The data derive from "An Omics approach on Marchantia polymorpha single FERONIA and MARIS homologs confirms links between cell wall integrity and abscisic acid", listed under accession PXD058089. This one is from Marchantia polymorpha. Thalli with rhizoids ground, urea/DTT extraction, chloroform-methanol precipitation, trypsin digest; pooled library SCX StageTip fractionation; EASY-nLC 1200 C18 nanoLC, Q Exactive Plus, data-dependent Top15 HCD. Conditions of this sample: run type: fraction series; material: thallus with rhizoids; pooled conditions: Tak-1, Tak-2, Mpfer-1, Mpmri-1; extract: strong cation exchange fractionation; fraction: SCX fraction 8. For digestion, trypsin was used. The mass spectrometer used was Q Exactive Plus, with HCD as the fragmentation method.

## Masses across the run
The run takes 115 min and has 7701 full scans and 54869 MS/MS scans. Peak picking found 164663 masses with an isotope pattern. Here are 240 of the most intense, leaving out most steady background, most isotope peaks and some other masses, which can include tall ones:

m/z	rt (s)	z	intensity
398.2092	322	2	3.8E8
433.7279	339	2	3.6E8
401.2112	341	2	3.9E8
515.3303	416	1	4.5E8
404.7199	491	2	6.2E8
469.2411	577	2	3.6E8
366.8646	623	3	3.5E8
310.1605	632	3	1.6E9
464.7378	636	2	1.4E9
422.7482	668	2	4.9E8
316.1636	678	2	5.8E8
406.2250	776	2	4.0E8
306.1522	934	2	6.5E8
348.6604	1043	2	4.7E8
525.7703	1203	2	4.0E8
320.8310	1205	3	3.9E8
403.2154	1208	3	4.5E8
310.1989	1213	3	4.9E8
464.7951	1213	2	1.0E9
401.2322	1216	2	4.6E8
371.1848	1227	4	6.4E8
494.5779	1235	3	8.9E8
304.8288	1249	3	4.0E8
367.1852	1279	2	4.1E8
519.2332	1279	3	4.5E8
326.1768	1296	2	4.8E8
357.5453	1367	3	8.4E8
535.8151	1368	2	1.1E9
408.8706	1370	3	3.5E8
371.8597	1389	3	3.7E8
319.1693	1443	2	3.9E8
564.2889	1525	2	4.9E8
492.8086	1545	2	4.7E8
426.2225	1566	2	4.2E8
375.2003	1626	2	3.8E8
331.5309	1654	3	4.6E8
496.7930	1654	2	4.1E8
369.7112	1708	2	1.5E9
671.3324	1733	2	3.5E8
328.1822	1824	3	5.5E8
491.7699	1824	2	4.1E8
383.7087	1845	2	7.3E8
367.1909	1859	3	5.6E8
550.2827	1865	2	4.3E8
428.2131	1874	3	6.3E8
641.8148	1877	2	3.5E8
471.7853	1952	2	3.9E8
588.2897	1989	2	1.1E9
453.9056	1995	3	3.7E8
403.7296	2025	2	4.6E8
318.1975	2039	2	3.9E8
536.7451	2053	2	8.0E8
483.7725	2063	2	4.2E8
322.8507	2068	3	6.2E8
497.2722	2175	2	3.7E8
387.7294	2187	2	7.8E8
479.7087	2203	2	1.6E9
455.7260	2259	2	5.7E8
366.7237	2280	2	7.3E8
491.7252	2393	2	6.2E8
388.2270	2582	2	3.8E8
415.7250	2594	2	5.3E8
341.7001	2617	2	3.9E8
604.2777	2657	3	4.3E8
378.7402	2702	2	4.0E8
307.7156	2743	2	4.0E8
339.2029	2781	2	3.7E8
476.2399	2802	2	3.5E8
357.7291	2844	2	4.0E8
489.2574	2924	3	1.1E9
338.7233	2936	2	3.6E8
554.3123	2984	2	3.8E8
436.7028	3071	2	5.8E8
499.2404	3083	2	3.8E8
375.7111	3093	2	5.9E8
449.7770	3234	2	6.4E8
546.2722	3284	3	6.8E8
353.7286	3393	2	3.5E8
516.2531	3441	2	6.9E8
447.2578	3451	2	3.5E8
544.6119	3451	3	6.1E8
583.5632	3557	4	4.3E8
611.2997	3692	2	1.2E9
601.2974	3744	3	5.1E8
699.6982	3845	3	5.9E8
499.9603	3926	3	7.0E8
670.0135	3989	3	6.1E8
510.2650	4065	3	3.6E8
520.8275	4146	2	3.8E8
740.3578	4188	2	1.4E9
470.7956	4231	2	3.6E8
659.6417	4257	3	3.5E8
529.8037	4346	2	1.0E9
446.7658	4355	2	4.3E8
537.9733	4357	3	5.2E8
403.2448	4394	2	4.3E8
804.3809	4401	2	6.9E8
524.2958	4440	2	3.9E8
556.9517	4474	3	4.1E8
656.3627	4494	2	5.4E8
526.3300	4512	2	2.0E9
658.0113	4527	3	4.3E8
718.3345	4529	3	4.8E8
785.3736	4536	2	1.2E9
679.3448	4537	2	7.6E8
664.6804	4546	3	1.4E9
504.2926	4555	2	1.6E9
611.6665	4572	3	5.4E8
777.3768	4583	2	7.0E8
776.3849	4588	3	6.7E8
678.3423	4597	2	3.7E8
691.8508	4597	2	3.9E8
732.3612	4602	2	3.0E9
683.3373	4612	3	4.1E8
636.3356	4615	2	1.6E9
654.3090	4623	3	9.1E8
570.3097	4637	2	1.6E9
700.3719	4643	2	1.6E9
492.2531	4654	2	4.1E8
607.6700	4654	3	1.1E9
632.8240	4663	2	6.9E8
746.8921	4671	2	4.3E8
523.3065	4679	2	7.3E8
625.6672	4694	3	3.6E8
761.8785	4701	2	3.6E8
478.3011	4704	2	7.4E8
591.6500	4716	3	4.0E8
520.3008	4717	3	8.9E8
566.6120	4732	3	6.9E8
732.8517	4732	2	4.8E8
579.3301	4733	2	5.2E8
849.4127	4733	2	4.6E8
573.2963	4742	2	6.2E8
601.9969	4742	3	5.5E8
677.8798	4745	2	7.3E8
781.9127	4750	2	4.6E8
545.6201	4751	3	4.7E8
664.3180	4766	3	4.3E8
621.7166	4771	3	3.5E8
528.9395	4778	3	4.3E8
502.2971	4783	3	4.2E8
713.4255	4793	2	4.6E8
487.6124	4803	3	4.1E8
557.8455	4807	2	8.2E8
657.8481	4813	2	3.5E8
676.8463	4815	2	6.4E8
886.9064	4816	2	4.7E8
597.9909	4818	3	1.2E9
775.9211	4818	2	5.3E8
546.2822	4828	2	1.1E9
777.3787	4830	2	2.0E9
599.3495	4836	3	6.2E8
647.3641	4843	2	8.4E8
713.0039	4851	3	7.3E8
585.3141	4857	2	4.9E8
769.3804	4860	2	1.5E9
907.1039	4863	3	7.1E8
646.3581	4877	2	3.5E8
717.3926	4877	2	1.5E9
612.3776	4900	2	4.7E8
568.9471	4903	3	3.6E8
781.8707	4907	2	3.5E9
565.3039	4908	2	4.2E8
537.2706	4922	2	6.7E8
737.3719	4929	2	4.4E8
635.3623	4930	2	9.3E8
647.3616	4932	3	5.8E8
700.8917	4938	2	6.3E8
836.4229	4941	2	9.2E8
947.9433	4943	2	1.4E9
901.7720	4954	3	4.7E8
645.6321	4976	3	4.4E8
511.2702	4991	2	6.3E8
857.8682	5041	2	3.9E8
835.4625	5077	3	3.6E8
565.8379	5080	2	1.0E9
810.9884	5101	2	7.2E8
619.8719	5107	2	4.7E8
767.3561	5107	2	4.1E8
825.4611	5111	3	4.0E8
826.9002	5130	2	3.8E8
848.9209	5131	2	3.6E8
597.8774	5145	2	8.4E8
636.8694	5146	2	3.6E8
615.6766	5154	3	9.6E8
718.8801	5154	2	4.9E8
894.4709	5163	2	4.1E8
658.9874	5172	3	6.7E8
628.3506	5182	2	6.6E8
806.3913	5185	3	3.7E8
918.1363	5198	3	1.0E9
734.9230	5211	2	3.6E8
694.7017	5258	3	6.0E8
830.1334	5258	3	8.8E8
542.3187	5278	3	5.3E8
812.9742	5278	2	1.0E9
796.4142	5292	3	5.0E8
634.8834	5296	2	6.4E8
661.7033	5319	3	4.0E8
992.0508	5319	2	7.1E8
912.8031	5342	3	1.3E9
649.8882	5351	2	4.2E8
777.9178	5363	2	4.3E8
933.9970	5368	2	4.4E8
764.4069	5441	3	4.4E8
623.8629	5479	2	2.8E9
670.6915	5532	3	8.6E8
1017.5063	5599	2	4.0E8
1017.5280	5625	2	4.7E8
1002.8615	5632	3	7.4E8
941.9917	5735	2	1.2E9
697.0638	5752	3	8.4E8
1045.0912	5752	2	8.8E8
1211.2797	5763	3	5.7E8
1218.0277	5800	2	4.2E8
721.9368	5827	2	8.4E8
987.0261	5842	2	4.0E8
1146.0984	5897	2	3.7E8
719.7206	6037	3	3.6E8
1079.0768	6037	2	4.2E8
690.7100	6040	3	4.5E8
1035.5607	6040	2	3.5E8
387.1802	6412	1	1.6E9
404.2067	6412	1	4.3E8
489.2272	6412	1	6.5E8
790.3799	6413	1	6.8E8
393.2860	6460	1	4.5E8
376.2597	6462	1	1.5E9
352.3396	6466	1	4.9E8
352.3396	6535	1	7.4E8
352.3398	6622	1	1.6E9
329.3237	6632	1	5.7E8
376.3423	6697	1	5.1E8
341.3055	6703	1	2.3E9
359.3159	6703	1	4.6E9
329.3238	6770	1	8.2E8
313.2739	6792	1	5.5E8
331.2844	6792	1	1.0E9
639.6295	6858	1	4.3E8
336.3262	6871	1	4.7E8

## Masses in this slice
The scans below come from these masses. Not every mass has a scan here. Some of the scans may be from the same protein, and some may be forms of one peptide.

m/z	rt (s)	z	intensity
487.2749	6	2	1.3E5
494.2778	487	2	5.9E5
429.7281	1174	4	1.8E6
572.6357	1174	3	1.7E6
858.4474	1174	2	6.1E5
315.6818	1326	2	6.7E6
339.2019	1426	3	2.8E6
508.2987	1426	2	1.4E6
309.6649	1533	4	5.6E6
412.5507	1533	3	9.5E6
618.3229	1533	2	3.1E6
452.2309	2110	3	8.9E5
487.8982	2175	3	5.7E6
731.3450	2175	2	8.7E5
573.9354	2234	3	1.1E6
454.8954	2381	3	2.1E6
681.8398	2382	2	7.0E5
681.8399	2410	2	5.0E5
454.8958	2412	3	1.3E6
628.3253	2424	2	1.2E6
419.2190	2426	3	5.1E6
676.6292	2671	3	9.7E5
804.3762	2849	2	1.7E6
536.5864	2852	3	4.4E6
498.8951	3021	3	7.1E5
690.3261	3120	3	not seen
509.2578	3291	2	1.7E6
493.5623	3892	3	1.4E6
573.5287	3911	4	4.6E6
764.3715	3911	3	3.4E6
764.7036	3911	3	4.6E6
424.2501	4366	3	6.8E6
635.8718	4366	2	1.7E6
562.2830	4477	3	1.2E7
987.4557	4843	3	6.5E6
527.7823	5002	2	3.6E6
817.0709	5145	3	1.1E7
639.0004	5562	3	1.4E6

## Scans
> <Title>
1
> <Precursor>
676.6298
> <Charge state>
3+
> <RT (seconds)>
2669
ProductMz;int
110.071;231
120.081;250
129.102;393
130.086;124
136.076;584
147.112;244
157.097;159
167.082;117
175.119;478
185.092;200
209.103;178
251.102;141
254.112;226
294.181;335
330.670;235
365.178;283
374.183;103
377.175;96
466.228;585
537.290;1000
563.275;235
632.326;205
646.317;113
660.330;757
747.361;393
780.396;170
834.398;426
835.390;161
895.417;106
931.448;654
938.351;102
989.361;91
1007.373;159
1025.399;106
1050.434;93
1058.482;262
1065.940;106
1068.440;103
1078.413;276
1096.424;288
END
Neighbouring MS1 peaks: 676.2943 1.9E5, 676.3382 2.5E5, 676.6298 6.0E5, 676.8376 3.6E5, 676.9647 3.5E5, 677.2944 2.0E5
Peak labels: 175.119 y1 +R, 377.175 y3 +SD, 563.275 y5 +SV, 660.330 y6 +P, 330.670 y6²⁺, 747.361 y7 +S, 374.183 y7²⁺, 834.398 y8 +S, 931.448 y9 +P, 466.228 y9²⁺, 251.102 b2 +YS, 938.351 b8, 1025.399 b9 +S, 1096.424 b10 +A, 365.178 y7-H2O²⁺, 1007.373 b9-H2O, 1078.413 b10-H2O, 1068.440 a10, 157.097 internal PS-CO, 167.082 internal PS-H2O, 185.092 internal PS, 110.071 immonium H, 120.081 immonium F, 136.076 immonium Y
Top hit: YSFSHNDSSAPSSPSVSDR as its M+1 isotope - 99%

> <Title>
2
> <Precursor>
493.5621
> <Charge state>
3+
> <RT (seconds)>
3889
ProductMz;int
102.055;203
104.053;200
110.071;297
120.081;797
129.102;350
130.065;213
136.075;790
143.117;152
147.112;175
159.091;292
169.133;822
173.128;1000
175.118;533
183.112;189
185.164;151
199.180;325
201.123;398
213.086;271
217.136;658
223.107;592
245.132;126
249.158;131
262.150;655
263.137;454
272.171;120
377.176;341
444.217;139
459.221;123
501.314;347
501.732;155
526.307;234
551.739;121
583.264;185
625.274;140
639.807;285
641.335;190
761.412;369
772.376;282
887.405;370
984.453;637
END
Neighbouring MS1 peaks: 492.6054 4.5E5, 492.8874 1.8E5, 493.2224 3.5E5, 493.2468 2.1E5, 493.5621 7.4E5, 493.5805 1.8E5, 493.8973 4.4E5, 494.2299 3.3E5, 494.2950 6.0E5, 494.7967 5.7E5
Peak labels: 175.118 y1 +R, 526.307 y4 +TLH, 641.335 y5 +D, 772.376 y6 +M, 887.405 y7 +D, 984.453 y8 +P, 245.132 b2 +IM, 217.136 a2, 104.053 immonium M, 110.071 immonium H, 136.075 immonium Y
Top hit: IMSYPDMDTLHR - 99%

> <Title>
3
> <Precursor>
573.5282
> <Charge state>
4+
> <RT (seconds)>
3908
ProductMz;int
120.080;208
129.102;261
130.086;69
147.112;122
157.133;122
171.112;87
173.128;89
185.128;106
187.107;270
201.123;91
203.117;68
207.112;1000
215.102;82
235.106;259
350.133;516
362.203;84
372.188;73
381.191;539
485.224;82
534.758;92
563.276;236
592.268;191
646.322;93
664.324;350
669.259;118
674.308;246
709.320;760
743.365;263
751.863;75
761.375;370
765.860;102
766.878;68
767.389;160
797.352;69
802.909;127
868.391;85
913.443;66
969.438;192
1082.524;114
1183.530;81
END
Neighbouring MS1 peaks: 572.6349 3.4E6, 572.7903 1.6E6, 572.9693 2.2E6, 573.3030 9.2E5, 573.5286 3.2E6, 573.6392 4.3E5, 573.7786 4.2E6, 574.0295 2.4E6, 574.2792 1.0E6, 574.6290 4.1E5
Peak labels: 147.112 y1 +K, 362.203 y3 +SQ, 563.276 y5 +SN, 664.324 y6 +T, 761.375 y7 +P, 381.191 y7²⁺, 235.106 b2 +SF, 350.133 b3 +D, 709.320 b13²⁺, 765.860 b14²⁺ +L, 129.102 y1-H2O, 130.086 y1-NH3, 743.365 y7-H2O, 372.188 y7-H2O²⁺, 913.443 y17-NH3²⁺, 207.112 a2, 173.128 internal VT-CO, 187.107 internal DV-CO, 201.123 internal VT, 215.102 internal DV, 669.259 internal PHGFDD, 120.080 immonium F
Top hit: SFDVTAKPHGFDDLPTSNSQK - 90%

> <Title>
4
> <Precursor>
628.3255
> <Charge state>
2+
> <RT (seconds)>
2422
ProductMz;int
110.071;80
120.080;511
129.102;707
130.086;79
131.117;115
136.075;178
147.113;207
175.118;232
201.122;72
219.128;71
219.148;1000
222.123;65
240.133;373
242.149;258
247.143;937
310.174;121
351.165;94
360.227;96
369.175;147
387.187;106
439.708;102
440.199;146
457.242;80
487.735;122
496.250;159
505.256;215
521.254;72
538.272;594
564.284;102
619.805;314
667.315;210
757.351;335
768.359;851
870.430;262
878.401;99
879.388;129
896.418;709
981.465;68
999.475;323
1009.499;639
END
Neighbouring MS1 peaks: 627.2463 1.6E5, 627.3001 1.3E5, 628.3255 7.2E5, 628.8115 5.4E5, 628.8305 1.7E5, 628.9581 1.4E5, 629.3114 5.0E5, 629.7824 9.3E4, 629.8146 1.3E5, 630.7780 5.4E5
Peak labels: 175.118 y1 +R, 538.272 y4 +PHE, 667.315 y5 +E, 768.359 y6 +T, 896.418 y7 +Q, 1009.499 y8 +I, 505.256 y8²⁺, 247.143 b2 +FV, 360.227 b3 +I, 878.401 y7-H2O, 879.388 y7-NH3, 439.708 y7-H2O²⁺, 440.199 y7-NH3²⁺, 496.250 y8-H2O²⁺, 219.148 a2, 619.805 parent-NH3²⁺, 242.149 internal IQ, 110.071 immonium H, 120.080 immonium F
Top hit: FVIQTEPHER - 99%

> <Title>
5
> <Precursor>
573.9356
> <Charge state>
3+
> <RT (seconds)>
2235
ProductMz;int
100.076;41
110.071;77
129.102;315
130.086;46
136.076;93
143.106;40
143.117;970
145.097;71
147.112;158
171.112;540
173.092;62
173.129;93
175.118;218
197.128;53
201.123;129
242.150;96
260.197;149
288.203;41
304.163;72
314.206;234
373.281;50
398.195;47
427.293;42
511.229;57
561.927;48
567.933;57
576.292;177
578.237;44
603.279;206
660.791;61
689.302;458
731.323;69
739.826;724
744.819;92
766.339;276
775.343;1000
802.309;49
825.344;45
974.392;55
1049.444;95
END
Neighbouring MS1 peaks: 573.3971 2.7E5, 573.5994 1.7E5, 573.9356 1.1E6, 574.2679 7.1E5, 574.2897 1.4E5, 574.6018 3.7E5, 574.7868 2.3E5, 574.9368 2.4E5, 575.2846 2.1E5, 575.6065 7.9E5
Peak labels: 175.118 y1 +R, 288.203 y2 +L, 576.292 y4 +QC(+57.02), 1049.444 y8, 603.279 y9²⁺ +R, 660.791 y10²⁺ +D, 689.302 y11²⁺ +G, 739.826 y12²⁺ +T, 775.343 y13²⁺ +A, 171.112 b2 +GL, 242.150 b3 +A, 766.339 y13-H2O²⁺, 143.117 a2, 567.933 parent-H2O³⁺, 145.097 internal AT-CO, 173.092 internal AT
Top hit: GLATGDRPTC(+57.02)DQC(+57.02)LR - 99%

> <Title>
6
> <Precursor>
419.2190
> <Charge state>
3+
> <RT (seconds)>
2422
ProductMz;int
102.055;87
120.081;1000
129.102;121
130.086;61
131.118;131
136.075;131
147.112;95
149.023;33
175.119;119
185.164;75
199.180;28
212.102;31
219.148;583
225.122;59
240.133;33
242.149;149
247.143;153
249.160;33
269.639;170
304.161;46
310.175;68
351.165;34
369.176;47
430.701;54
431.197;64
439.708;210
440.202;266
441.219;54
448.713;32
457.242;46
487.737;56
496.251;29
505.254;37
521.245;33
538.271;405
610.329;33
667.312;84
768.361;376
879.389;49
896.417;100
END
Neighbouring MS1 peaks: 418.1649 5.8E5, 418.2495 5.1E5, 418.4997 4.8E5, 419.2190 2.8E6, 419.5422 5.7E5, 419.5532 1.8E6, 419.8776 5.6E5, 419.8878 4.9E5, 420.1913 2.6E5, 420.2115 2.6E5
The same neutral mass as scan 4, at another charge and at about the same time. Recurring here: that scan's b2, y1, y4, y5, y6, y7 and y8²⁺.
Peak labels: 175.119 y1 +R, 304.161 y2 +E, 441.219 y3 +H, 538.271 y4 +P, 269.639 y4²⁺, 667.312 y5 +E, 768.361 y6 +T, 896.417 y7 +Q, 448.713 y7²⁺, 505.254 y8²⁺ +I, 247.143 b2 +FV, 521.245 y4-NH3, 879.389 y7-NH3, 439.708 y7-H2O²⁺, 440.202 y7-NH3²⁺, 496.251 y8-H2O²⁺, 219.148 a2, 242.149 internal IQ, 102.055 immonium E, 120.081 immonium F
Top hit: FVIQTEPHER - 99%

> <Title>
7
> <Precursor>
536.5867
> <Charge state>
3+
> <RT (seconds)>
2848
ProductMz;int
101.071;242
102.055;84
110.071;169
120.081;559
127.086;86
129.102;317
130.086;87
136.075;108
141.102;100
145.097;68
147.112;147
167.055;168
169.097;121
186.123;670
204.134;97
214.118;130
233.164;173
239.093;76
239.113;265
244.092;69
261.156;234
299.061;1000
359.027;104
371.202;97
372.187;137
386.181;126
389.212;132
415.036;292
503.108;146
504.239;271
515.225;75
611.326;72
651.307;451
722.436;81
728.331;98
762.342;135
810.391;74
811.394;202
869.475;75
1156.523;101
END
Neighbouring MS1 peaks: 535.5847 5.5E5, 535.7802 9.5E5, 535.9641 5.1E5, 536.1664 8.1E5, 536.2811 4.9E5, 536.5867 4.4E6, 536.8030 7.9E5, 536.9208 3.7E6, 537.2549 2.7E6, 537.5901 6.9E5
Peak labels: 147.112 y1 +K, 261.156 y2 +N, 389.212 y3 +Q, 504.239 y4 +D, 651.307 y5 +F, 1156.523 y9, 214.118 b2 +NV, 728.331 b6, 129.102 y1-H2O, 130.086 y1-NH3, 371.202 y3-H2O, 372.187 y3-NH3, 762.342 y6-NH3, 186.123 a2, 239.113 internal TH, 244.092 internal DQ, 386.181 internal THF, 515.225 internal THFE, 101.071 immonium Q, 102.055 immonium E, 110.071 immonium H, 120.081 immonium F
Top hit: NVTHFETQFDQNK - 99%

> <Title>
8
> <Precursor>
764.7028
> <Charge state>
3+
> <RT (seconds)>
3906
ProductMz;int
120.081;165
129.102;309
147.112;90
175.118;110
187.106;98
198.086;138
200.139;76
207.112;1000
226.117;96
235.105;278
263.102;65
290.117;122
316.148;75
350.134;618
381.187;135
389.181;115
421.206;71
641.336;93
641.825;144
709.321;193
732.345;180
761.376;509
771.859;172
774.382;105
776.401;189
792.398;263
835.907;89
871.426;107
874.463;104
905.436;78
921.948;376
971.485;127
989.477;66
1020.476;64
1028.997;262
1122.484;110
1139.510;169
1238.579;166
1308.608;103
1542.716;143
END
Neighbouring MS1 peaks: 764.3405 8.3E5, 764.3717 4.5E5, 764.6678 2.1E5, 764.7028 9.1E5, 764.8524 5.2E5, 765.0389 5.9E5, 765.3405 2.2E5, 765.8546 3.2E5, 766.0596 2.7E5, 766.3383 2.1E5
Peak labels: 147.112 y1 +K, 761.376 y7, 381.187 y7²⁺, 874.463 y8 +L, 989.477 y9 +D, 1308.608 y12 +GFD, 1542.716 y14 +PH, 771.859 y14²⁺, 835.907 y15²⁺ +K, 871.426 y16²⁺ +A, 921.948 y17²⁺ +T, 971.485 y18²⁺ +V, 1028.997 y19²⁺ +D, 235.105 b2 +SF, 350.134 b3 +D, 709.321 b13²⁺, 129.102 y1-H2O, 1020.476 y19-NH3²⁺, 207.112 a2, 200.139 internal AK, 263.102 internal FD, 316.148 internal DVT, 120.081 immonium F
Top hit: SFDVTAKPHGFDDLPTSNSQK as its M+1 isotope - 99%

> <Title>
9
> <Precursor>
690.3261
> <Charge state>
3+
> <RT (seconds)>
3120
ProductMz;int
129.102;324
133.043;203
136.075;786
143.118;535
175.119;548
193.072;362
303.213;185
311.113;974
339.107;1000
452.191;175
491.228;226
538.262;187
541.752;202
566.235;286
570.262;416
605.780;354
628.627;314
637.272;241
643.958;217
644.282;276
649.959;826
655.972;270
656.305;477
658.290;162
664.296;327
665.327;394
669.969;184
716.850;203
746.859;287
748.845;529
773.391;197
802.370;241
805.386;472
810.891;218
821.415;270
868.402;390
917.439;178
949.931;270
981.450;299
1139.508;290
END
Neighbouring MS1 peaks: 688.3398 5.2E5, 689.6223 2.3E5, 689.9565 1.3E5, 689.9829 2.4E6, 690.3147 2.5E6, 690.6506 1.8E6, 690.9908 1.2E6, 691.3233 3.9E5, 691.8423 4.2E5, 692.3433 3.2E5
Peak labels: 175.119 y1 +R, 665.327 y13²⁺, 746.859 y14²⁺ +Y, 810.891 y15²⁺ +Q, 868.402 y16²⁺ +D, 949.931 y17²⁺ +Y, 802.370 y15-NH3²⁺, 143.118 a2, 136.075 immonium Y
Top hit: GIYDQYGEEGLKQNGGGQR - 90%

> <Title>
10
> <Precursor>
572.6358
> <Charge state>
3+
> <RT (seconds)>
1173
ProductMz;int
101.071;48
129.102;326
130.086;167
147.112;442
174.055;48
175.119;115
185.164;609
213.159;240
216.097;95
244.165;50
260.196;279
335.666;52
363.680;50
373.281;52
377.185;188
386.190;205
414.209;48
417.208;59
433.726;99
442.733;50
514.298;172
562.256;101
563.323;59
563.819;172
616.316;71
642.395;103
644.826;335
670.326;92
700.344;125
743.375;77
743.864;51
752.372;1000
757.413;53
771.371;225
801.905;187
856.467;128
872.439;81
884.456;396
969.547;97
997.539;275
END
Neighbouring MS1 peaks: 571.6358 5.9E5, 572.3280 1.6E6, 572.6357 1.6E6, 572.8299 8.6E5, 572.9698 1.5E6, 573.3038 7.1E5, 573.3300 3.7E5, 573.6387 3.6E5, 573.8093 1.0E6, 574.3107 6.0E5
Peak labels: 175.119 y1 +R, 514.298 y4 +PLE, 642.395 y5 +K, 757.413 y6 +D, 872.439 y7 +D, 616.316 y11²⁺, 644.826 y12²⁺ +G, 752.372 y14²⁺ +SQ, 801.905 y15²⁺ +V, 213.159 b2 +IV, 700.344 y13-NH3²⁺, 743.864 y14-NH3²⁺, 185.164 a2, 216.097 internal SQ, 101.071 immonium Q
Top hit: IVSQGSGSKDDKPLER - 99%
Probable co-eluting peptide: RQEQQTLLK [z=2] - 147.112 y1, 260.196 y2, 373.281 y3, 414.209 b3, 670.326 b5, 771.371 b6, 884.456 b7, 997.539 b8

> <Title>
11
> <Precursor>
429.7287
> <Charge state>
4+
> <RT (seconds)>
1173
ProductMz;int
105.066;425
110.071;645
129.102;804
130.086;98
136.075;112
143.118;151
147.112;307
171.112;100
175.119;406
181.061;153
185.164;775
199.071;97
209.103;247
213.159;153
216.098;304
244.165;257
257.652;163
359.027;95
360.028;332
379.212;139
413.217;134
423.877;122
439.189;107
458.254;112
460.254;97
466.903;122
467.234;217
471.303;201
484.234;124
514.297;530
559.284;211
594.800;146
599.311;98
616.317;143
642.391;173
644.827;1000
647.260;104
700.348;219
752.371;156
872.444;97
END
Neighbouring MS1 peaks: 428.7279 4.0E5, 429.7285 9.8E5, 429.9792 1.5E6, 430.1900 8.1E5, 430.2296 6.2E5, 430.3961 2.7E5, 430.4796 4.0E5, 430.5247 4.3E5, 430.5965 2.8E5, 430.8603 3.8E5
The same neutral mass as scan 10, at another charge and at about the same time. Shared peaks include that scan's b2, y1, y4, y5, y7, y11²⁺, y12²⁺ and y14²⁺.
Peak labels: 175.119 y1 +R, 514.297 y4 +PLE, 257.652 y4²⁺, 642.391 y5 +K, 379.212 y6²⁺ +D, 872.444 y7 +D, 616.317 y11²⁺, 644.827 y12²⁺ +G, 752.371 y14²⁺ +SQ, 213.159 b2 +IV, 700.348 y13-NH3²⁺, 185.164 a2, 216.098 internal SQ
Top hit: IVSQGSGSKDDKPLER - 99%

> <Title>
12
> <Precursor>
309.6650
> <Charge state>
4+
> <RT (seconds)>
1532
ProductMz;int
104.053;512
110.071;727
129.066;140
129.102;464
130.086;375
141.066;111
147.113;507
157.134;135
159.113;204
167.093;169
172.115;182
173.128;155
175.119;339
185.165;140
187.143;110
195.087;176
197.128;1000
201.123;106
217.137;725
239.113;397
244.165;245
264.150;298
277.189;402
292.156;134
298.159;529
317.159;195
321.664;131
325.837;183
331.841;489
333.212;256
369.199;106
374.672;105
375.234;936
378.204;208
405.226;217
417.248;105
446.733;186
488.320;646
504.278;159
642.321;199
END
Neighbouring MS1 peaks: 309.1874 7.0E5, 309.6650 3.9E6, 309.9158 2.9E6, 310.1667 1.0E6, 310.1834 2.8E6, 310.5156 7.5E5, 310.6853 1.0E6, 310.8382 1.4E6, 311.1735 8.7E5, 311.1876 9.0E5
Peak labels: 147.113 y1 +K, 333.212 y3 +SV, 264.150 y5²⁺ +GH, 642.321 y6 +D, 321.664 y6²⁺, 378.204 y7²⁺ +L, 446.733 y8²⁺ +H, 298.159 y8³⁺, 331.841 y9³⁺ +T, 129.102 y1-H2O, 130.086 y1-NH3, 369.199 y7-H2O²⁺, 110.071 immonium H
Top hit: ELTHLDGHSVK - 99%

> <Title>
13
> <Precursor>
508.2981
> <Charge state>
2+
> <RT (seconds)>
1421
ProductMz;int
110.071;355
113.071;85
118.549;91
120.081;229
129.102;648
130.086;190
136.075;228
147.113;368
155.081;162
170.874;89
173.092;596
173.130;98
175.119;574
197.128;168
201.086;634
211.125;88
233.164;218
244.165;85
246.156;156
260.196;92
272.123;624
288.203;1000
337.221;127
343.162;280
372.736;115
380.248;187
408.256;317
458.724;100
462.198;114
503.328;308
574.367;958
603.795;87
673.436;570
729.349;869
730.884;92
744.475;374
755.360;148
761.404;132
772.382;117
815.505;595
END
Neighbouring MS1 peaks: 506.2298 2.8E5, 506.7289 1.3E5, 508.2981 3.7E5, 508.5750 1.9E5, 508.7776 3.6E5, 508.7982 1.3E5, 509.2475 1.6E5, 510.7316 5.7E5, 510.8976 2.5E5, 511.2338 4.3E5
Peak labels: 175.119 y1 +R, 503.328 y4 +SLK, 574.367 y5 +A, 673.436 y6 +V, 337.221 y6²⁺, 744.475 y7 +A, 372.736 y7²⁺, 815.505 y8 +A, 408.256 y8²⁺, 201.086 b2 +AE, 272.123 b3 +A, 343.162 b4 +A, 173.092 a2
Top hit: AEAAVASLKR - 99%

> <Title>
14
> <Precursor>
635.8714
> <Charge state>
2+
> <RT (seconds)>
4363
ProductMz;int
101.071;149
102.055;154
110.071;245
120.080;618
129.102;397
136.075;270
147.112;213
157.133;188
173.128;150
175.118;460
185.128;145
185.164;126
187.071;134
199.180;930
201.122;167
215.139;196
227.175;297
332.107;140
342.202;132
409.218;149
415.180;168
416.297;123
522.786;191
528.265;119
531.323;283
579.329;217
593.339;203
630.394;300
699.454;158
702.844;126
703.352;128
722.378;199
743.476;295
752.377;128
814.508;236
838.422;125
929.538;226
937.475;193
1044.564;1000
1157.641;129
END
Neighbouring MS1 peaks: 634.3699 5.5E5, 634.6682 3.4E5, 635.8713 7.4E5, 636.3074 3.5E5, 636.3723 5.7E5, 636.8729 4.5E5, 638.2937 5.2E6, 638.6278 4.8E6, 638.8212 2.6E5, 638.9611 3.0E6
Peak labels: 175.118 y1 +R, 416.297 y3 +IK, 531.323 y4 +D, 630.394 y5 +V, 743.476 y6 +L, 814.508 y7 +A, 929.538 y8 +D, 1044.564 y9 +D, 522.786 y9²⁺, 1157.641 y10 +L, 579.329 y10²⁺, 227.175 b2 +LL, 342.202 b3 +D, 528.265 b5 +DA, 199.180 a2, 157.133 internal AL-CO, 185.128 internal AL, 415.180 internal LDDA
Top hit: LLDDALVDIKR - 99%
Probable co-eluting peptide: EGFSQEALFSR [z=2] - 187.071 b2, 409.218 y3, 593.339 y5, 722.378 y6, 937.475 y8

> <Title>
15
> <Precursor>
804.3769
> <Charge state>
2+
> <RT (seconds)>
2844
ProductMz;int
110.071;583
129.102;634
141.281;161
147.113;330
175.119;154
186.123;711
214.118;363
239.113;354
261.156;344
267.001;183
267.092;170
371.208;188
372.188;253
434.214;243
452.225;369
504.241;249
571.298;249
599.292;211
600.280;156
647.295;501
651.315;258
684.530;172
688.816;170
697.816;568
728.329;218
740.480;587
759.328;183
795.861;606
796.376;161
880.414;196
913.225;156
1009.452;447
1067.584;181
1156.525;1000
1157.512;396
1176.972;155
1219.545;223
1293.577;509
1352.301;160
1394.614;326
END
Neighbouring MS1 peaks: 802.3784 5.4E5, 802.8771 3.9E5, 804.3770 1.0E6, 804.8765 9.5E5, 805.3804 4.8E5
The same neutral mass as scan 7, at another charge and at about the same time. Recurring here: that scan's b2, b6, y1, y2, y4, y5 and y9.
Peak labels: 147.113 y1 +K, 261.156 y2 +N, 504.241 y4 +DQ, 651.315 y5 +F, 880.414 y7 +TQ, 1009.452 y8 +E, 1156.525 y9 +F, 1293.577 y10 +H, 647.295 y10²⁺, 1394.614 y11 +T, 697.816 y11²⁺, 214.118 b2 +NV, 452.225 b4 +TH, 599.292 b5 +F, 728.329 b6 +E, 1219.545 b10, 129.102 y1-H2O, 372.188 y3-NH3, 688.816 y11-H2O²⁺, 434.214 b4-H2O, 186.123 a2, 571.298 a5, 795.861 parent-NH3²⁺, 239.113 internal TH, 110.071 immonium H
Top hit: NVTHFETQFDQNK - 99%

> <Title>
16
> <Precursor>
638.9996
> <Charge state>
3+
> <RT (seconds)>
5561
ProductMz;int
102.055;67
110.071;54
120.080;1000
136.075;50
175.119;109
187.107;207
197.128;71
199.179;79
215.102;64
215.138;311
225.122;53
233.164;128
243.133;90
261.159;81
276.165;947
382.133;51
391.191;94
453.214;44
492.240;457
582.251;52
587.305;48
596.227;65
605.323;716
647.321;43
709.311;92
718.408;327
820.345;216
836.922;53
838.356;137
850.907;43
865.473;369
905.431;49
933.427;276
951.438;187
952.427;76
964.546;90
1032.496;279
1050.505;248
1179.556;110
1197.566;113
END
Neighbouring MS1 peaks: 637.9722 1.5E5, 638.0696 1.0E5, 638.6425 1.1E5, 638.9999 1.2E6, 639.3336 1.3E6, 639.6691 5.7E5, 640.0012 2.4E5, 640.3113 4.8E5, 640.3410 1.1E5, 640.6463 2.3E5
Peak labels: 175.119 y1 +R, 276.165 y2 +T, 391.191 y3 +D, 492.240 y4 +T, 605.323 y5 +L, 718.408 y6 +L, 865.473 y7 +F, 964.546 y8 +V, 836.922 y14²⁺, 243.133 b2 +EL, 838.356 b7, 951.438 b8 +I, 1050.505 b9 +V, 1197.566 b10 +F, 587.305 y5-H2O, 225.122 b2-H2O, 820.345 b7-H2O, 933.427 b8-H2O, 1032.496 b9-H2O, 1179.556 b10-H2O, 102.055 a1, 215.138 a2, 187.107 internal VD-CO, 215.102 internal VD, 233.164 internal FL-CO, 261.159 internal FL, 382.133 internal DEH, 110.071 immonium H, 120.080 immonium F
Top hit: ELVDEHDIVFLLTDTR - 99%

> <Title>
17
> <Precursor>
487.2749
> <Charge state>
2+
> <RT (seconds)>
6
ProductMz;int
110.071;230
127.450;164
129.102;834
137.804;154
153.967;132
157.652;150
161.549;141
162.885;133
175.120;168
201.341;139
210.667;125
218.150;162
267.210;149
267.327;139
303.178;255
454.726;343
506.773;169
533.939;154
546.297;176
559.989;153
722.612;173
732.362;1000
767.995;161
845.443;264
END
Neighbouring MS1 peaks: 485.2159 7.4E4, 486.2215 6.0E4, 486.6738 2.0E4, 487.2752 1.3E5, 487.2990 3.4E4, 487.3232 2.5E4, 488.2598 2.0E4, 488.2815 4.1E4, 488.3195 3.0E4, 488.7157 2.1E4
Peak labels: 175.120 y1 +R, 303.178 y2 +Q, 732.362 y6, 845.443 y7 +I
Top hit: KIAQTEQR - 85%

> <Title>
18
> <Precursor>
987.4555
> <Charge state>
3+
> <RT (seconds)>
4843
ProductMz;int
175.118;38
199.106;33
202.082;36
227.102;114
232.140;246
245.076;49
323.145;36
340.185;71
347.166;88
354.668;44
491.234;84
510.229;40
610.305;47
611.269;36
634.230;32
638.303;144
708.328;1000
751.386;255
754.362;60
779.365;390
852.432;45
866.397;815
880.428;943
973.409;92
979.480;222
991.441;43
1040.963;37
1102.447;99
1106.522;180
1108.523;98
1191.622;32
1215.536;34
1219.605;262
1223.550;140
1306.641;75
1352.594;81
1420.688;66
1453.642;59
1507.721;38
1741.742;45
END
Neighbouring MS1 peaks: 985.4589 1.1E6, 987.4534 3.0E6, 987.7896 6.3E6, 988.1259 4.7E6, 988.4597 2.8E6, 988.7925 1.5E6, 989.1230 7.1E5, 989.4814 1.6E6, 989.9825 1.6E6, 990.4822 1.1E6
Peak labels: 175.118 y1 +R, 232.140 y2 +G, 347.166 y3 +D, 510.229 y4 +Y, 708.328 y6 +PT, 354.668 y6²⁺, 779.365 y7 +A, 866.397 y8 +S, 979.480 y9 +I, 1108.523 y10 +E, 1223.550 y11 +D, 1352.594 y12 +E, 1453.642 y13 +T, 1741.742 y16 +SNS, 1040.963 y19²⁺ +PEI, 323.145 b4, 491.234 b6 +PA, 638.303 b7 +F, 751.386 b8 +L, 880.428 b9 +E, 1106.522 b11 +PE, 1219.605 b12 +I, 610.305 b12²⁺, 1306.641 b13 +S, 1420.688 b14 +N, 1507.721 b15 +S, 754.362 b15²⁺, 991.441 b19²⁺, 852.432 a9, 199.106 internal PT, 202.082 internal SN, 227.102 internal EP, 245.076 internal ED, 340.185 internal LEP
Top hit: HGAGPAFLEPEISNSTEDEISAPTYDGR - 99%

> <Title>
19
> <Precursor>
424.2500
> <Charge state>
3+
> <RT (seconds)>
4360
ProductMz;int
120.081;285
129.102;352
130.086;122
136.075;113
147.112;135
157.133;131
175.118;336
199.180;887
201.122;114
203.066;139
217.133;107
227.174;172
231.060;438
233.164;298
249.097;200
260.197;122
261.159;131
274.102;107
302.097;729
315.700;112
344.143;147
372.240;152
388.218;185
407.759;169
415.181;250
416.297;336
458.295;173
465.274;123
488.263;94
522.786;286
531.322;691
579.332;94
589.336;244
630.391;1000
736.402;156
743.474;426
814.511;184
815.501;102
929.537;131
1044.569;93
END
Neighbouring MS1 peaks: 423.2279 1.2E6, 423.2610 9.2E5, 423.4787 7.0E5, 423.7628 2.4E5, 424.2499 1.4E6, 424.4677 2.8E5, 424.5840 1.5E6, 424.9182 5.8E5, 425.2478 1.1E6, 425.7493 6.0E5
The same neutral mass as scan 14, in a different charge state and at about the same time. The peaks in common include scan 14's y4, y5, y6, y7, y8, y9, y9²⁺ and y10²⁺.
Peak labels: 175.118 y1 +R, 416.297 y3 +IK, 531.322 y4 +D, 630.391 y5 +V, 315.700 y5²⁺, 743.474 y6 +L, 372.240 y6²⁺, 814.511 y7 +A, 407.759 y7²⁺, 929.537 y8 +D, 465.274 y8²⁺, 1044.569 y9 +D, 522.786 y9²⁺, 579.332 y10²⁺ +L, 227.174 b2 +LL, 199.180 a2, 203.066 internal DD-CO, 231.060 internal DD, 302.097 internal DDA, 344.143 internal LDD, 415.181 internal LDDA
Top hit: LLDDALVDIKR - 99%

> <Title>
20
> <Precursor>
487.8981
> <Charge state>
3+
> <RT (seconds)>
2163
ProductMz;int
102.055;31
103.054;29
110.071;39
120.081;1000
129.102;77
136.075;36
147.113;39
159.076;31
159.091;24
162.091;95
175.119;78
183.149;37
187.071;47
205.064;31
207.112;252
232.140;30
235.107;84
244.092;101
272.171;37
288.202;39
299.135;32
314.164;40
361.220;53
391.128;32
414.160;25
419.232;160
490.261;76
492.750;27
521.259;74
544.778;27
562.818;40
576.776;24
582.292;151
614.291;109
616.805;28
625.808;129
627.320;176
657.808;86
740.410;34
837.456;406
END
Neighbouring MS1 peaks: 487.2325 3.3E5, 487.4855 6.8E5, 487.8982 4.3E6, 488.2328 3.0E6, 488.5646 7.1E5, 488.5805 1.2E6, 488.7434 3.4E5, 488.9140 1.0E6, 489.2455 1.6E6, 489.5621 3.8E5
Peak labels: 175.119 y1 +R, 361.220 y3 +SV, 490.261 y4 +E, 627.320 y5 +H, 314.164 y5²⁺, 740.410 y6 +I, 837.456 y7 +P, 419.232 y7²⁺, 492.750 y8²⁺ +M(+15.99), 521.259 y9²⁺ +G, 614.291 y11²⁺ +GE, 657.808 y12²⁺ +S, 235.107 b2 +FS, 576.776 y10-H2O²⁺, 582.292 y11-CH4SO²⁺, 625.808 y12-CH4SO²⁺, 207.112 a2, 159.076 internal GE-CO, 187.071 internal GE, 205.064 internal GM(+15.99), 244.092 internal GEG, 391.128 internal GEGM(+15.99), 102.055 immonium E, 110.071 immonium H, 120.081 immonium F
Top hit: FSGEGM(+15.99)PIHESVR - 99%

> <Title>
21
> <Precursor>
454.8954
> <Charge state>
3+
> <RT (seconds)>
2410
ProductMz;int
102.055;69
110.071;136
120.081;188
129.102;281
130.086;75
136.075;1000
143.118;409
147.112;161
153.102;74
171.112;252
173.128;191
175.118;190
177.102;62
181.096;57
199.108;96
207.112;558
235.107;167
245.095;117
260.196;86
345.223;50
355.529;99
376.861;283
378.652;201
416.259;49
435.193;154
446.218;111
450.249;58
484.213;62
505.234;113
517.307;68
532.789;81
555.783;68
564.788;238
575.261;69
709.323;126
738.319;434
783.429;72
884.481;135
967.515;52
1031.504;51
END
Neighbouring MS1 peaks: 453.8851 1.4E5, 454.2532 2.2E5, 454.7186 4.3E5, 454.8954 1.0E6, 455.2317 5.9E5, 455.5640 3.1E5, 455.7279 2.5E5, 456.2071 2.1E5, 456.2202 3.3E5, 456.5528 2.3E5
Peak labels: 147.112 y1 +K, 260.196 y2 +L, 783.429 y7, 884.481 y8 +T, 564.788 y10²⁺ +PM(+15.99), 376.861 y10³⁺, 235.107 b2 +YA, 129.102 y1-H2O, 130.086 y1-NH3, 967.515 y9-CH4SO, 532.789 y10-CH4SO²⁺, 555.783 y10-H2O²⁺, 207.112 a2, 245.095 internal PM(+15.99), 102.055 immonium E, 110.071 immonium H, 136.075 immonium Y
Top hit: YAPM(+15.99)TSGEHLLK - 99%

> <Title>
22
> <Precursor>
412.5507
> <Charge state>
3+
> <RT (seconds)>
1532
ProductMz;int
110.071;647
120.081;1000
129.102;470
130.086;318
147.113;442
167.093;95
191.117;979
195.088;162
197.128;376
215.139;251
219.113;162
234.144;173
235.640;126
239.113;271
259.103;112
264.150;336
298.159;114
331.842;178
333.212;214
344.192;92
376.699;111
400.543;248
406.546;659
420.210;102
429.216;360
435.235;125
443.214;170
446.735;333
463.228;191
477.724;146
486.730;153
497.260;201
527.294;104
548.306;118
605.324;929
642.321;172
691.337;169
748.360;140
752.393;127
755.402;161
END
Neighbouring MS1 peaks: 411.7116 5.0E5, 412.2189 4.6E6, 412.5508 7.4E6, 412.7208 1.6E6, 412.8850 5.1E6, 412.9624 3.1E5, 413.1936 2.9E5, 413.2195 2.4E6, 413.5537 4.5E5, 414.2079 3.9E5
Same neutral mass as scan 12, at another charge and at about the same time. Shared peaks include that scan's y1, y3, y5²⁺, y6, y8²⁺, y8³⁺ and y9³⁺.
Peak labels: 147.113 y1 +K, 333.212 y3 +SV, 235.640 y4²⁺ +H, 527.294 y5 +G, 264.150 y5²⁺, 642.321 y6 +D, 755.402 y7 +L, 446.735 y8²⁺ +H, 298.159 y8³⁺, 497.260 y9²⁺ +T, 331.842 y9³⁺, 129.102 y1-H2O, 130.086 y1-NH3, 463.228 b4-H2O, 691.337 b6-H2O, 748.360 b7-H2O, 443.214 b8-H2O²⁺, 486.730 b9-H2O²⁺, 215.139 a2, 406.546 parent-H2O³⁺, 167.093 internal GH-CO, 195.088 internal GH, 239.113 internal TH, 110.071 immonium H
Top hit: ELTHLDGHSVK - 99%

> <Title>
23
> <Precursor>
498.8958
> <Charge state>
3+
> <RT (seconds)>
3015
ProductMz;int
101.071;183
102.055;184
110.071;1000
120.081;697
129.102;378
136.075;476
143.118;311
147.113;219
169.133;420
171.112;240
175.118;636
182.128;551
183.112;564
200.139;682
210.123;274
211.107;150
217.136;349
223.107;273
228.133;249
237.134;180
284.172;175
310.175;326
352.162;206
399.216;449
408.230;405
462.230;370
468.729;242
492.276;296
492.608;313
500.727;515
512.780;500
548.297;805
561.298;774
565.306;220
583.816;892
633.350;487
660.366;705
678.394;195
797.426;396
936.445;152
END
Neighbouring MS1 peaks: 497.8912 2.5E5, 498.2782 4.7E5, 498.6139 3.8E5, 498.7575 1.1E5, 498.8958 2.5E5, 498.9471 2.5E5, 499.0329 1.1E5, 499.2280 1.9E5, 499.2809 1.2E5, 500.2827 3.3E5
Peak labels: 175.118 y1 +R, 500.727 y8²⁺, 408.230 y3-NH3, 468.729 y8-CH4SO²⁺, 217.136 a2, 110.071 immonium H, 136.075 immonium Y
Top hit: IMSYPDM(+15.99)DTLHR - 60%

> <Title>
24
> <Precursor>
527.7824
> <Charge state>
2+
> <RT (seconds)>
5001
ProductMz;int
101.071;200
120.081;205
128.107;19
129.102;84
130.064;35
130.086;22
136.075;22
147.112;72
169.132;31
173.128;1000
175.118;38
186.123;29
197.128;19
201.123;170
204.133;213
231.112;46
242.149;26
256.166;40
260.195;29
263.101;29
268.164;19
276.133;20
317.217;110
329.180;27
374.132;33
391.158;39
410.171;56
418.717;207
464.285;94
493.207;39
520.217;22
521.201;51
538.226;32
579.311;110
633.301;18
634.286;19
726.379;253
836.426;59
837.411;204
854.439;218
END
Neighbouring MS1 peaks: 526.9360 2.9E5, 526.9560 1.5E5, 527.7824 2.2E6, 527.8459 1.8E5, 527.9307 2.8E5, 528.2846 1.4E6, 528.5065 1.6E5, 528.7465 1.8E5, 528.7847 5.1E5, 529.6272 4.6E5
Peak labels: 147.112 y1 +K, 204.133 y2 +G, 317.217 y3 +L, 464.285 y4 +F, 579.311 y5 +D, 726.379 y6 +F, 854.439 y7 +Q, 201.123 b2 +SL, 329.180 b3 +Q, 129.102 y1-H2O, 130.086 y1-NH3, 186.123 y2-H2O, 836.426 y7-H2O, 837.411 y7-NH3, 418.717 y7-H2O²⁺, 173.128 a2, 242.149 internal LQ, 263.101 internal FD, 276.133 internal QF, 391.158 internal QFD, 410.171 internal FDF, 538.226 internal QFDF, 101.071 immonium Q, 120.081 immonium F
Top hit: SLQFDFLGK - 99%

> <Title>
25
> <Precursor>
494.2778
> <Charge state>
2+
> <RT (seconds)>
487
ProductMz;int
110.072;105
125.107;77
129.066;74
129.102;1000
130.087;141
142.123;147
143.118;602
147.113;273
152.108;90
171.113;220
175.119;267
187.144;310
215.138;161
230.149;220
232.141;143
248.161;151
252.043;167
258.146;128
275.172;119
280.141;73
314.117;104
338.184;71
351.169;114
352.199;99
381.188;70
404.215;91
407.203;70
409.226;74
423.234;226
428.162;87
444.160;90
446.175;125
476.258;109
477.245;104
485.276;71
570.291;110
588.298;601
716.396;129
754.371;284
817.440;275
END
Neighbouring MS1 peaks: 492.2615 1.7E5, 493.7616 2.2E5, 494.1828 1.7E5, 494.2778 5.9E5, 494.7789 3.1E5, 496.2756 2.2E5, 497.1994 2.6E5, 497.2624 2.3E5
Peak labels: 147.113 y1 +K, 248.161 y2 +T, 588.298 y5 +PNE, 716.396 y6 +K, 817.440 y7 +T, 409.226 y7²⁺, 171.113 b2 +GI, 129.102 y1-H2O, 130.087 y1-NH3, 230.149 y2-H2O, 570.291 y5-H2O, 143.118 a2, 485.276 parent-H2O²⁺
Top hit: GITKPNETK - 99%

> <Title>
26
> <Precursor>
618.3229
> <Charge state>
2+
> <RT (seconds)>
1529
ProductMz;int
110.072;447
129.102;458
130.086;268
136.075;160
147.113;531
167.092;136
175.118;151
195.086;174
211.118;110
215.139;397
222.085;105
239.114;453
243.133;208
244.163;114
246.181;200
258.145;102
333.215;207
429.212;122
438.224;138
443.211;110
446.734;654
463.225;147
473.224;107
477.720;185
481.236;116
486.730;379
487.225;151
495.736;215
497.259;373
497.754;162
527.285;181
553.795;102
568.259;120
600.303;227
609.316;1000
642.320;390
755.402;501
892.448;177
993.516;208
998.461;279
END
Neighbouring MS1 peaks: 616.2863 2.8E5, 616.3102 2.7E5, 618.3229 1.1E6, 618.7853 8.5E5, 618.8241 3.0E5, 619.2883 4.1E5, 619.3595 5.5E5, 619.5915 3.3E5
The same neutral mass as scan 12, in a different charge state and at about the same time. The peaks in common include scan 12's y1, y3, y6 and y8²⁺.
Peak labels: 147.113 y1 +K, 246.181 y2 +V, 333.215 y3 +S, 527.285 y5 +GH, 642.320 y6 +D, 755.402 y7 +L, 892.448 y8 +H, 446.734 y8²⁺, 993.516 y9 +T, 497.259 y9²⁺, 553.795 y10²⁺ +L, 243.133 b2 +EL, 481.236 b4 +TH, 495.736 b9²⁺, 129.102 y1-H2O, 130.086 y1-NH3, 438.224 y8-NH3²⁺, 463.225 b4-H2O, 443.211 b8-H2O²⁺, 486.730 b9-H2O²⁺, 215.139 a2, 609.316 parent-H2O²⁺, 167.092 internal GH-CO, 195.086 internal GH, 211.118 internal TH-CO, 239.114 internal TH, 110.072 immonium H
Top hit: ELTHLDGHSVK - 99%

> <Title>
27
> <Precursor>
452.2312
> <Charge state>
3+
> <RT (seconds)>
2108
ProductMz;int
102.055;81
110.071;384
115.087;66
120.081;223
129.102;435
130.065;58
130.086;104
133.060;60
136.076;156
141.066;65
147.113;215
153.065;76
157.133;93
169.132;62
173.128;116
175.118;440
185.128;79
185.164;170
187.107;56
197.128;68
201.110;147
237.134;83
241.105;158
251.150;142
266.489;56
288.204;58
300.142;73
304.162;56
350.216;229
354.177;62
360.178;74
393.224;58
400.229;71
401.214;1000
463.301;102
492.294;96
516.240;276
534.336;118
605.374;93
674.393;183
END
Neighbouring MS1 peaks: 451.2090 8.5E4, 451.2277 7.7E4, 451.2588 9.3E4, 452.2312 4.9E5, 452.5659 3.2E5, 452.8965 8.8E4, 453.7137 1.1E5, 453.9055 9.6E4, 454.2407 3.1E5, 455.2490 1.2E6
Peak labels: 175.118 y1 +R, 304.162 y2 +E, 401.214 y3 +P, 201.110 y3²⁺, 516.240 y4 +D, 350.216 b3 +IVH, 463.301 b4 +L, 534.336 b5 +A, 605.374 b6 +A, 674.393 b7-H2O, 185.164 a2, 157.133 internal LA-CO, 185.128 internal LA, 237.134 internal VH, 251.150 internal HL, 393.224 internal HLAA, 102.055 immonium E, 110.071 immonium H
Top hit: IVHLAASM(+15.99)DPER - 99%

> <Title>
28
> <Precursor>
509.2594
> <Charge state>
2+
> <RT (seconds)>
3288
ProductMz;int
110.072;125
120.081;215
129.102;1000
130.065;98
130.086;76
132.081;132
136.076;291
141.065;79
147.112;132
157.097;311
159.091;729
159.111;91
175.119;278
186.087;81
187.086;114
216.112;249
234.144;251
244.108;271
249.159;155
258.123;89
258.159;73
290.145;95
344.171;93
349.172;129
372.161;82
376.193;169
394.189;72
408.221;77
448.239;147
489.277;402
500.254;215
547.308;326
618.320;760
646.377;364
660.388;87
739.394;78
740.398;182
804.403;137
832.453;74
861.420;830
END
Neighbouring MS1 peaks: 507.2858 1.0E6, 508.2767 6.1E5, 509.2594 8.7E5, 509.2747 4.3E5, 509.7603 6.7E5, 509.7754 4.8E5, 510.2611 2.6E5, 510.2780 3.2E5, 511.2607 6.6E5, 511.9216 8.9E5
Peak labels: 175.119 y1 +R, 376.193 y3 +NS, 489.277 y4 +L, 618.320 y5 +E, 804.403 y6 +W, 861.420 y7 +G, 157.097 b2 +GV, 394.189 y6-NH3²⁺, 129.102 a2, 500.254 parent-H2O²⁺, 216.112 internal GW-CO, 244.108 internal GW, 159.091 immonium W
Top hit: GVGWELNSR - 99%

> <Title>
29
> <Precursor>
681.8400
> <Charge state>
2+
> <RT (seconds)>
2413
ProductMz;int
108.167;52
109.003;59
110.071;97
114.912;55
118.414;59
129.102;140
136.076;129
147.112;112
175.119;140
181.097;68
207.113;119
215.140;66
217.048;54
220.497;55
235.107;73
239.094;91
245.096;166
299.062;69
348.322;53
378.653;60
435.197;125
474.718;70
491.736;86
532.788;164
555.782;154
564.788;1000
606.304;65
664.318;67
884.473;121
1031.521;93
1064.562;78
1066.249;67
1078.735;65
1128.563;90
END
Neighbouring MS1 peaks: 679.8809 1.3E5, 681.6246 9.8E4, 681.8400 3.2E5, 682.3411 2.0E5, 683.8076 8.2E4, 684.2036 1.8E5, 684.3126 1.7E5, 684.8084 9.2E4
Same neutral mass as scan 21, in a different charge state and at about the same time. Shared peaks include scan 21's b2, y1, y8 and y10²⁺.
Peak labels: 147.112 y1 +K, 884.473 y8, 1031.521 y9 +M(+15.99), 1128.563 y10 +P, 564.788 y10²⁺, 235.107 b2 +YA, 129.102 y1-H2O, 532.788 y10-CH4SO²⁺, 555.782 y10-H2O²⁺, 207.113 a2, 245.096 internal PM(+15.99), 110.071 immonium H, 136.076 immonium Y
Top hit: YAPM(+15.99)TSGEHLLK - 90%

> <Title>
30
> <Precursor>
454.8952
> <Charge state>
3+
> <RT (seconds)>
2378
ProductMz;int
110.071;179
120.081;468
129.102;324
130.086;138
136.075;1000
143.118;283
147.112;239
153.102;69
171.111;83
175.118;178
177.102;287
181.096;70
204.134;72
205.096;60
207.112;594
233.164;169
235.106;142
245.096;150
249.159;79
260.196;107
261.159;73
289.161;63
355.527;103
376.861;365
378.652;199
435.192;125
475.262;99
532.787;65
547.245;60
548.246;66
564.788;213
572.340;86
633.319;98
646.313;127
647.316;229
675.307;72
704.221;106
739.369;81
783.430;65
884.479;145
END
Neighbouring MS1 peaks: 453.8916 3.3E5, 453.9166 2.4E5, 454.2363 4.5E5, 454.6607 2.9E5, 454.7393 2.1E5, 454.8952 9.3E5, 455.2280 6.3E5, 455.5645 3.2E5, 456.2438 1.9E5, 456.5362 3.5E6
Same precursor as scan 21. Recurring here: that scan's b2, y1, y2, y7, y8, y10²⁺ and y10³⁺.
Peak labels: 147.112 y1 +K, 260.196 y2 +L, 783.430 y7, 884.479 y8 +T, 564.788 y10²⁺ +PM(+15.99), 376.861 y10³⁺, 235.106 b2 +YA, 129.102 y1-H2O, 130.086 y1-NH3, 532.787 y10-CH4SO²⁺, 207.112 a2, 110.071 immonium H, 136.075 immonium Y
Top hit: YAPM(+15.99)TSGEHLLK - 90%

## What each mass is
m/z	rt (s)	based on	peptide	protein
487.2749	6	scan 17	KIAQTEQR	DNA topoisomerase I (A0A176WPS1)
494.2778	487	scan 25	GITKPNETK	DnaJ protein ERDJ3B (A0A176WG55)
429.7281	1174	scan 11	IVSQGSGSKDDKPLER	DNA topoisomerase I (A0A176WPS1)
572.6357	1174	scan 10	IVSQGSGSKDDKPLER	DNA topoisomerase I (A0A176WPS1)
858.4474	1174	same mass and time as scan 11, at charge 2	IVSQGSGSKDDKPLER	DNA topoisomerase I (A0A176WPS1)
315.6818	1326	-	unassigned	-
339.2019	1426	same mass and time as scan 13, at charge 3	AEAAVASLKR	Ubiquitin-like modifier-activating enzyme ATG7 (A0A2R6XGP5)
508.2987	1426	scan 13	AEAAVASLKR	Ubiquitin-like modifier-activating enzyme ATG7 (A0A2R6XGP5)
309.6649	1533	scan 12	ELTHLDGHSVK	DnaJ protein ERDJ3B (A0A176WG55)
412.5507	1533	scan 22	ELTHLDGHSVK	DnaJ protein ERDJ3B (A0A176WG55)
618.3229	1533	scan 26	ELTHLDGHSVK	DnaJ protein ERDJ3B (A0A176WG55)
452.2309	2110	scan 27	IVHLAASM(+15.99)DPER	Ubiquitin-like modifier-activating enzyme ATG7 (A0A2R6XGP5)
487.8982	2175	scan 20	FSGEGM(+15.99)PIHESVR	DnaJ protein ERDJ3B (A0A176WG55)
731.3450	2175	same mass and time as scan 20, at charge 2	FSGEGM(+15.99)PIHESVR	DnaJ protein ERDJ3B (A0A176WG55)
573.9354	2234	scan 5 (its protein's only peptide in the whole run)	GLATGDRPTC(+57.02)DQC(+57.02)LR	Actin-related protein 2/3 complex subunit 5 (A0A176W1W1) (rests on one peptide)
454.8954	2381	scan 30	YAPM(+15.99)TSGEHLLK	Fe2OG dioxygenase domain-containing protein (A0AAF6BAQ3)
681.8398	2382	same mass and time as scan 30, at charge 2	YAPM(+15.99)TSGEHLLK	Fe2OG dioxygenase domain-containing protein (A0AAF6BAQ3)
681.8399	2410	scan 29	YAPM(+15.99)TSGEHLLK	Fe2OG dioxygenase domain-containing protein (A0AAF6BAQ3)
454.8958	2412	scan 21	YAPM(+15.99)TSGEHLLK	Fe2OG dioxygenase domain-containing protein (A0AAF6BAQ3)
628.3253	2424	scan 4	FVIQTEPHER	DnaJ protein ERDJ3B (A0A176WG55)
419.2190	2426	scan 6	FVIQTEPHER	DnaJ protein ERDJ3B (A0A176WG55)
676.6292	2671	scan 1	YSFSHNDSSAPSSPSVSDR as its M+1 isotope	Uncharacterized protein (A0A176W2S6)
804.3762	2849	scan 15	NVTHFETQFDQNK	Uncharacterized protein (A0A176W2S6)
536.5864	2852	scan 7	NVTHFETQFDQNK	Uncharacterized protein (A0A176W2S6)
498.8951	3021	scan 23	IMSYPDM(+15.99)DTLHR (uncertain)	Uncharacterized protein (A0A176W2S6), if the peptide is right
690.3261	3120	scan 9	GIYDQYGEEGLKQNGGGQR	DnaJ protein ERDJ3B (A0A176WG55)
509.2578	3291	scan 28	GVGWELNSR	Ubiquitin-like modifier-activating enzyme ATG7 (A0A2R6XGP5)
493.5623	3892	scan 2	IMSYPDMDTLHR	Uncharacterized protein (A0A176W2S6)
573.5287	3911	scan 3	SFDVTAKPHGFDDLPTSNSQK	Fe2OG dioxygenase domain-containing protein (A0AAF6BAQ3)
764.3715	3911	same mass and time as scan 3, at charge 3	SFDVTAKPHGFDDLPTSNSQK	Fe2OG dioxygenase domain-containing protein (A0AAF6BAQ3)
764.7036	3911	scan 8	SFDVTAKPHGFDDLPTSNSQK as its M+1 isotope	Fe2OG dioxygenase domain-containing protein (A0AAF6BAQ3)
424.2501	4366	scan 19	LLDDALVDIKR	Fe2OG dioxygenase domain-containing protein (A0AAF6BAQ3)
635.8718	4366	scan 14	LLDDALVDIKR	Fe2OG dioxygenase domain-containing protein (A0AAF6BAQ3)
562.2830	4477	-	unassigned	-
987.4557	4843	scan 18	HGAGPAFLEPEISNSTEDEISAPTYDGR	Ubiquitin-like modifier-activating enzyme ATG7 (A0A2R6XGP5)
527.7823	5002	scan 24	SLQFDFLGK	DNA topoisomerase I (A0A176WPS1)
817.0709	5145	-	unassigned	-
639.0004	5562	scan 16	ELVDEHDIVFLLTDTR	Ubiquitin-like modifier-activating enzyme ATG7 (A0A2R6XGP5)

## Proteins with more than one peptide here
- Scans 1, 2, 7 and 15: 3 peptides of Uncharacterized protein (AXG93_441s1190, A0A176W2S6). These scans cover residues 17-35, 1338-1349 and 1547-1559 of its 1893 residues. Scan 23 may belong here too.
- Scans 3, 8, 14, 19, 21, 29 and 30: 3 peptides of Fe2OG dioxygenase domain-containing protein (Mp_4g17030, A0AAF6BAQ3). These scans cover residues 53-63, 304-315 and 323-343 of its 346 residues.
- Scans 4, 6, 9, 12, 20, 22, 25 and 26: 5 peptides of DnaJ protein ERDJ3B (AXG93_2294s1190, A0A176WG55). These scans cover residues 133-151, 297-306, 332-342, 347-355 and 357-369 of its 400 residues.
- Scans 10, 11, 17 and 24: 3 peptides of DNA topoisomerase I (AXG93_1247s1150, A0A176WPS1). These scans cover residues 226-241, 779-787 and 946-953 of its 1020 residues.
- Scans 13, 16, 18, 27 and 28: 5 peptides of Ubiquitin-like modifier-activating enzyme ATG7 (MARPO_0015s0071, A0A2R6XGP5). These scans cover residues 329-337, 344-355, 442-451, 488-503 and 535-562 of its 717 residues.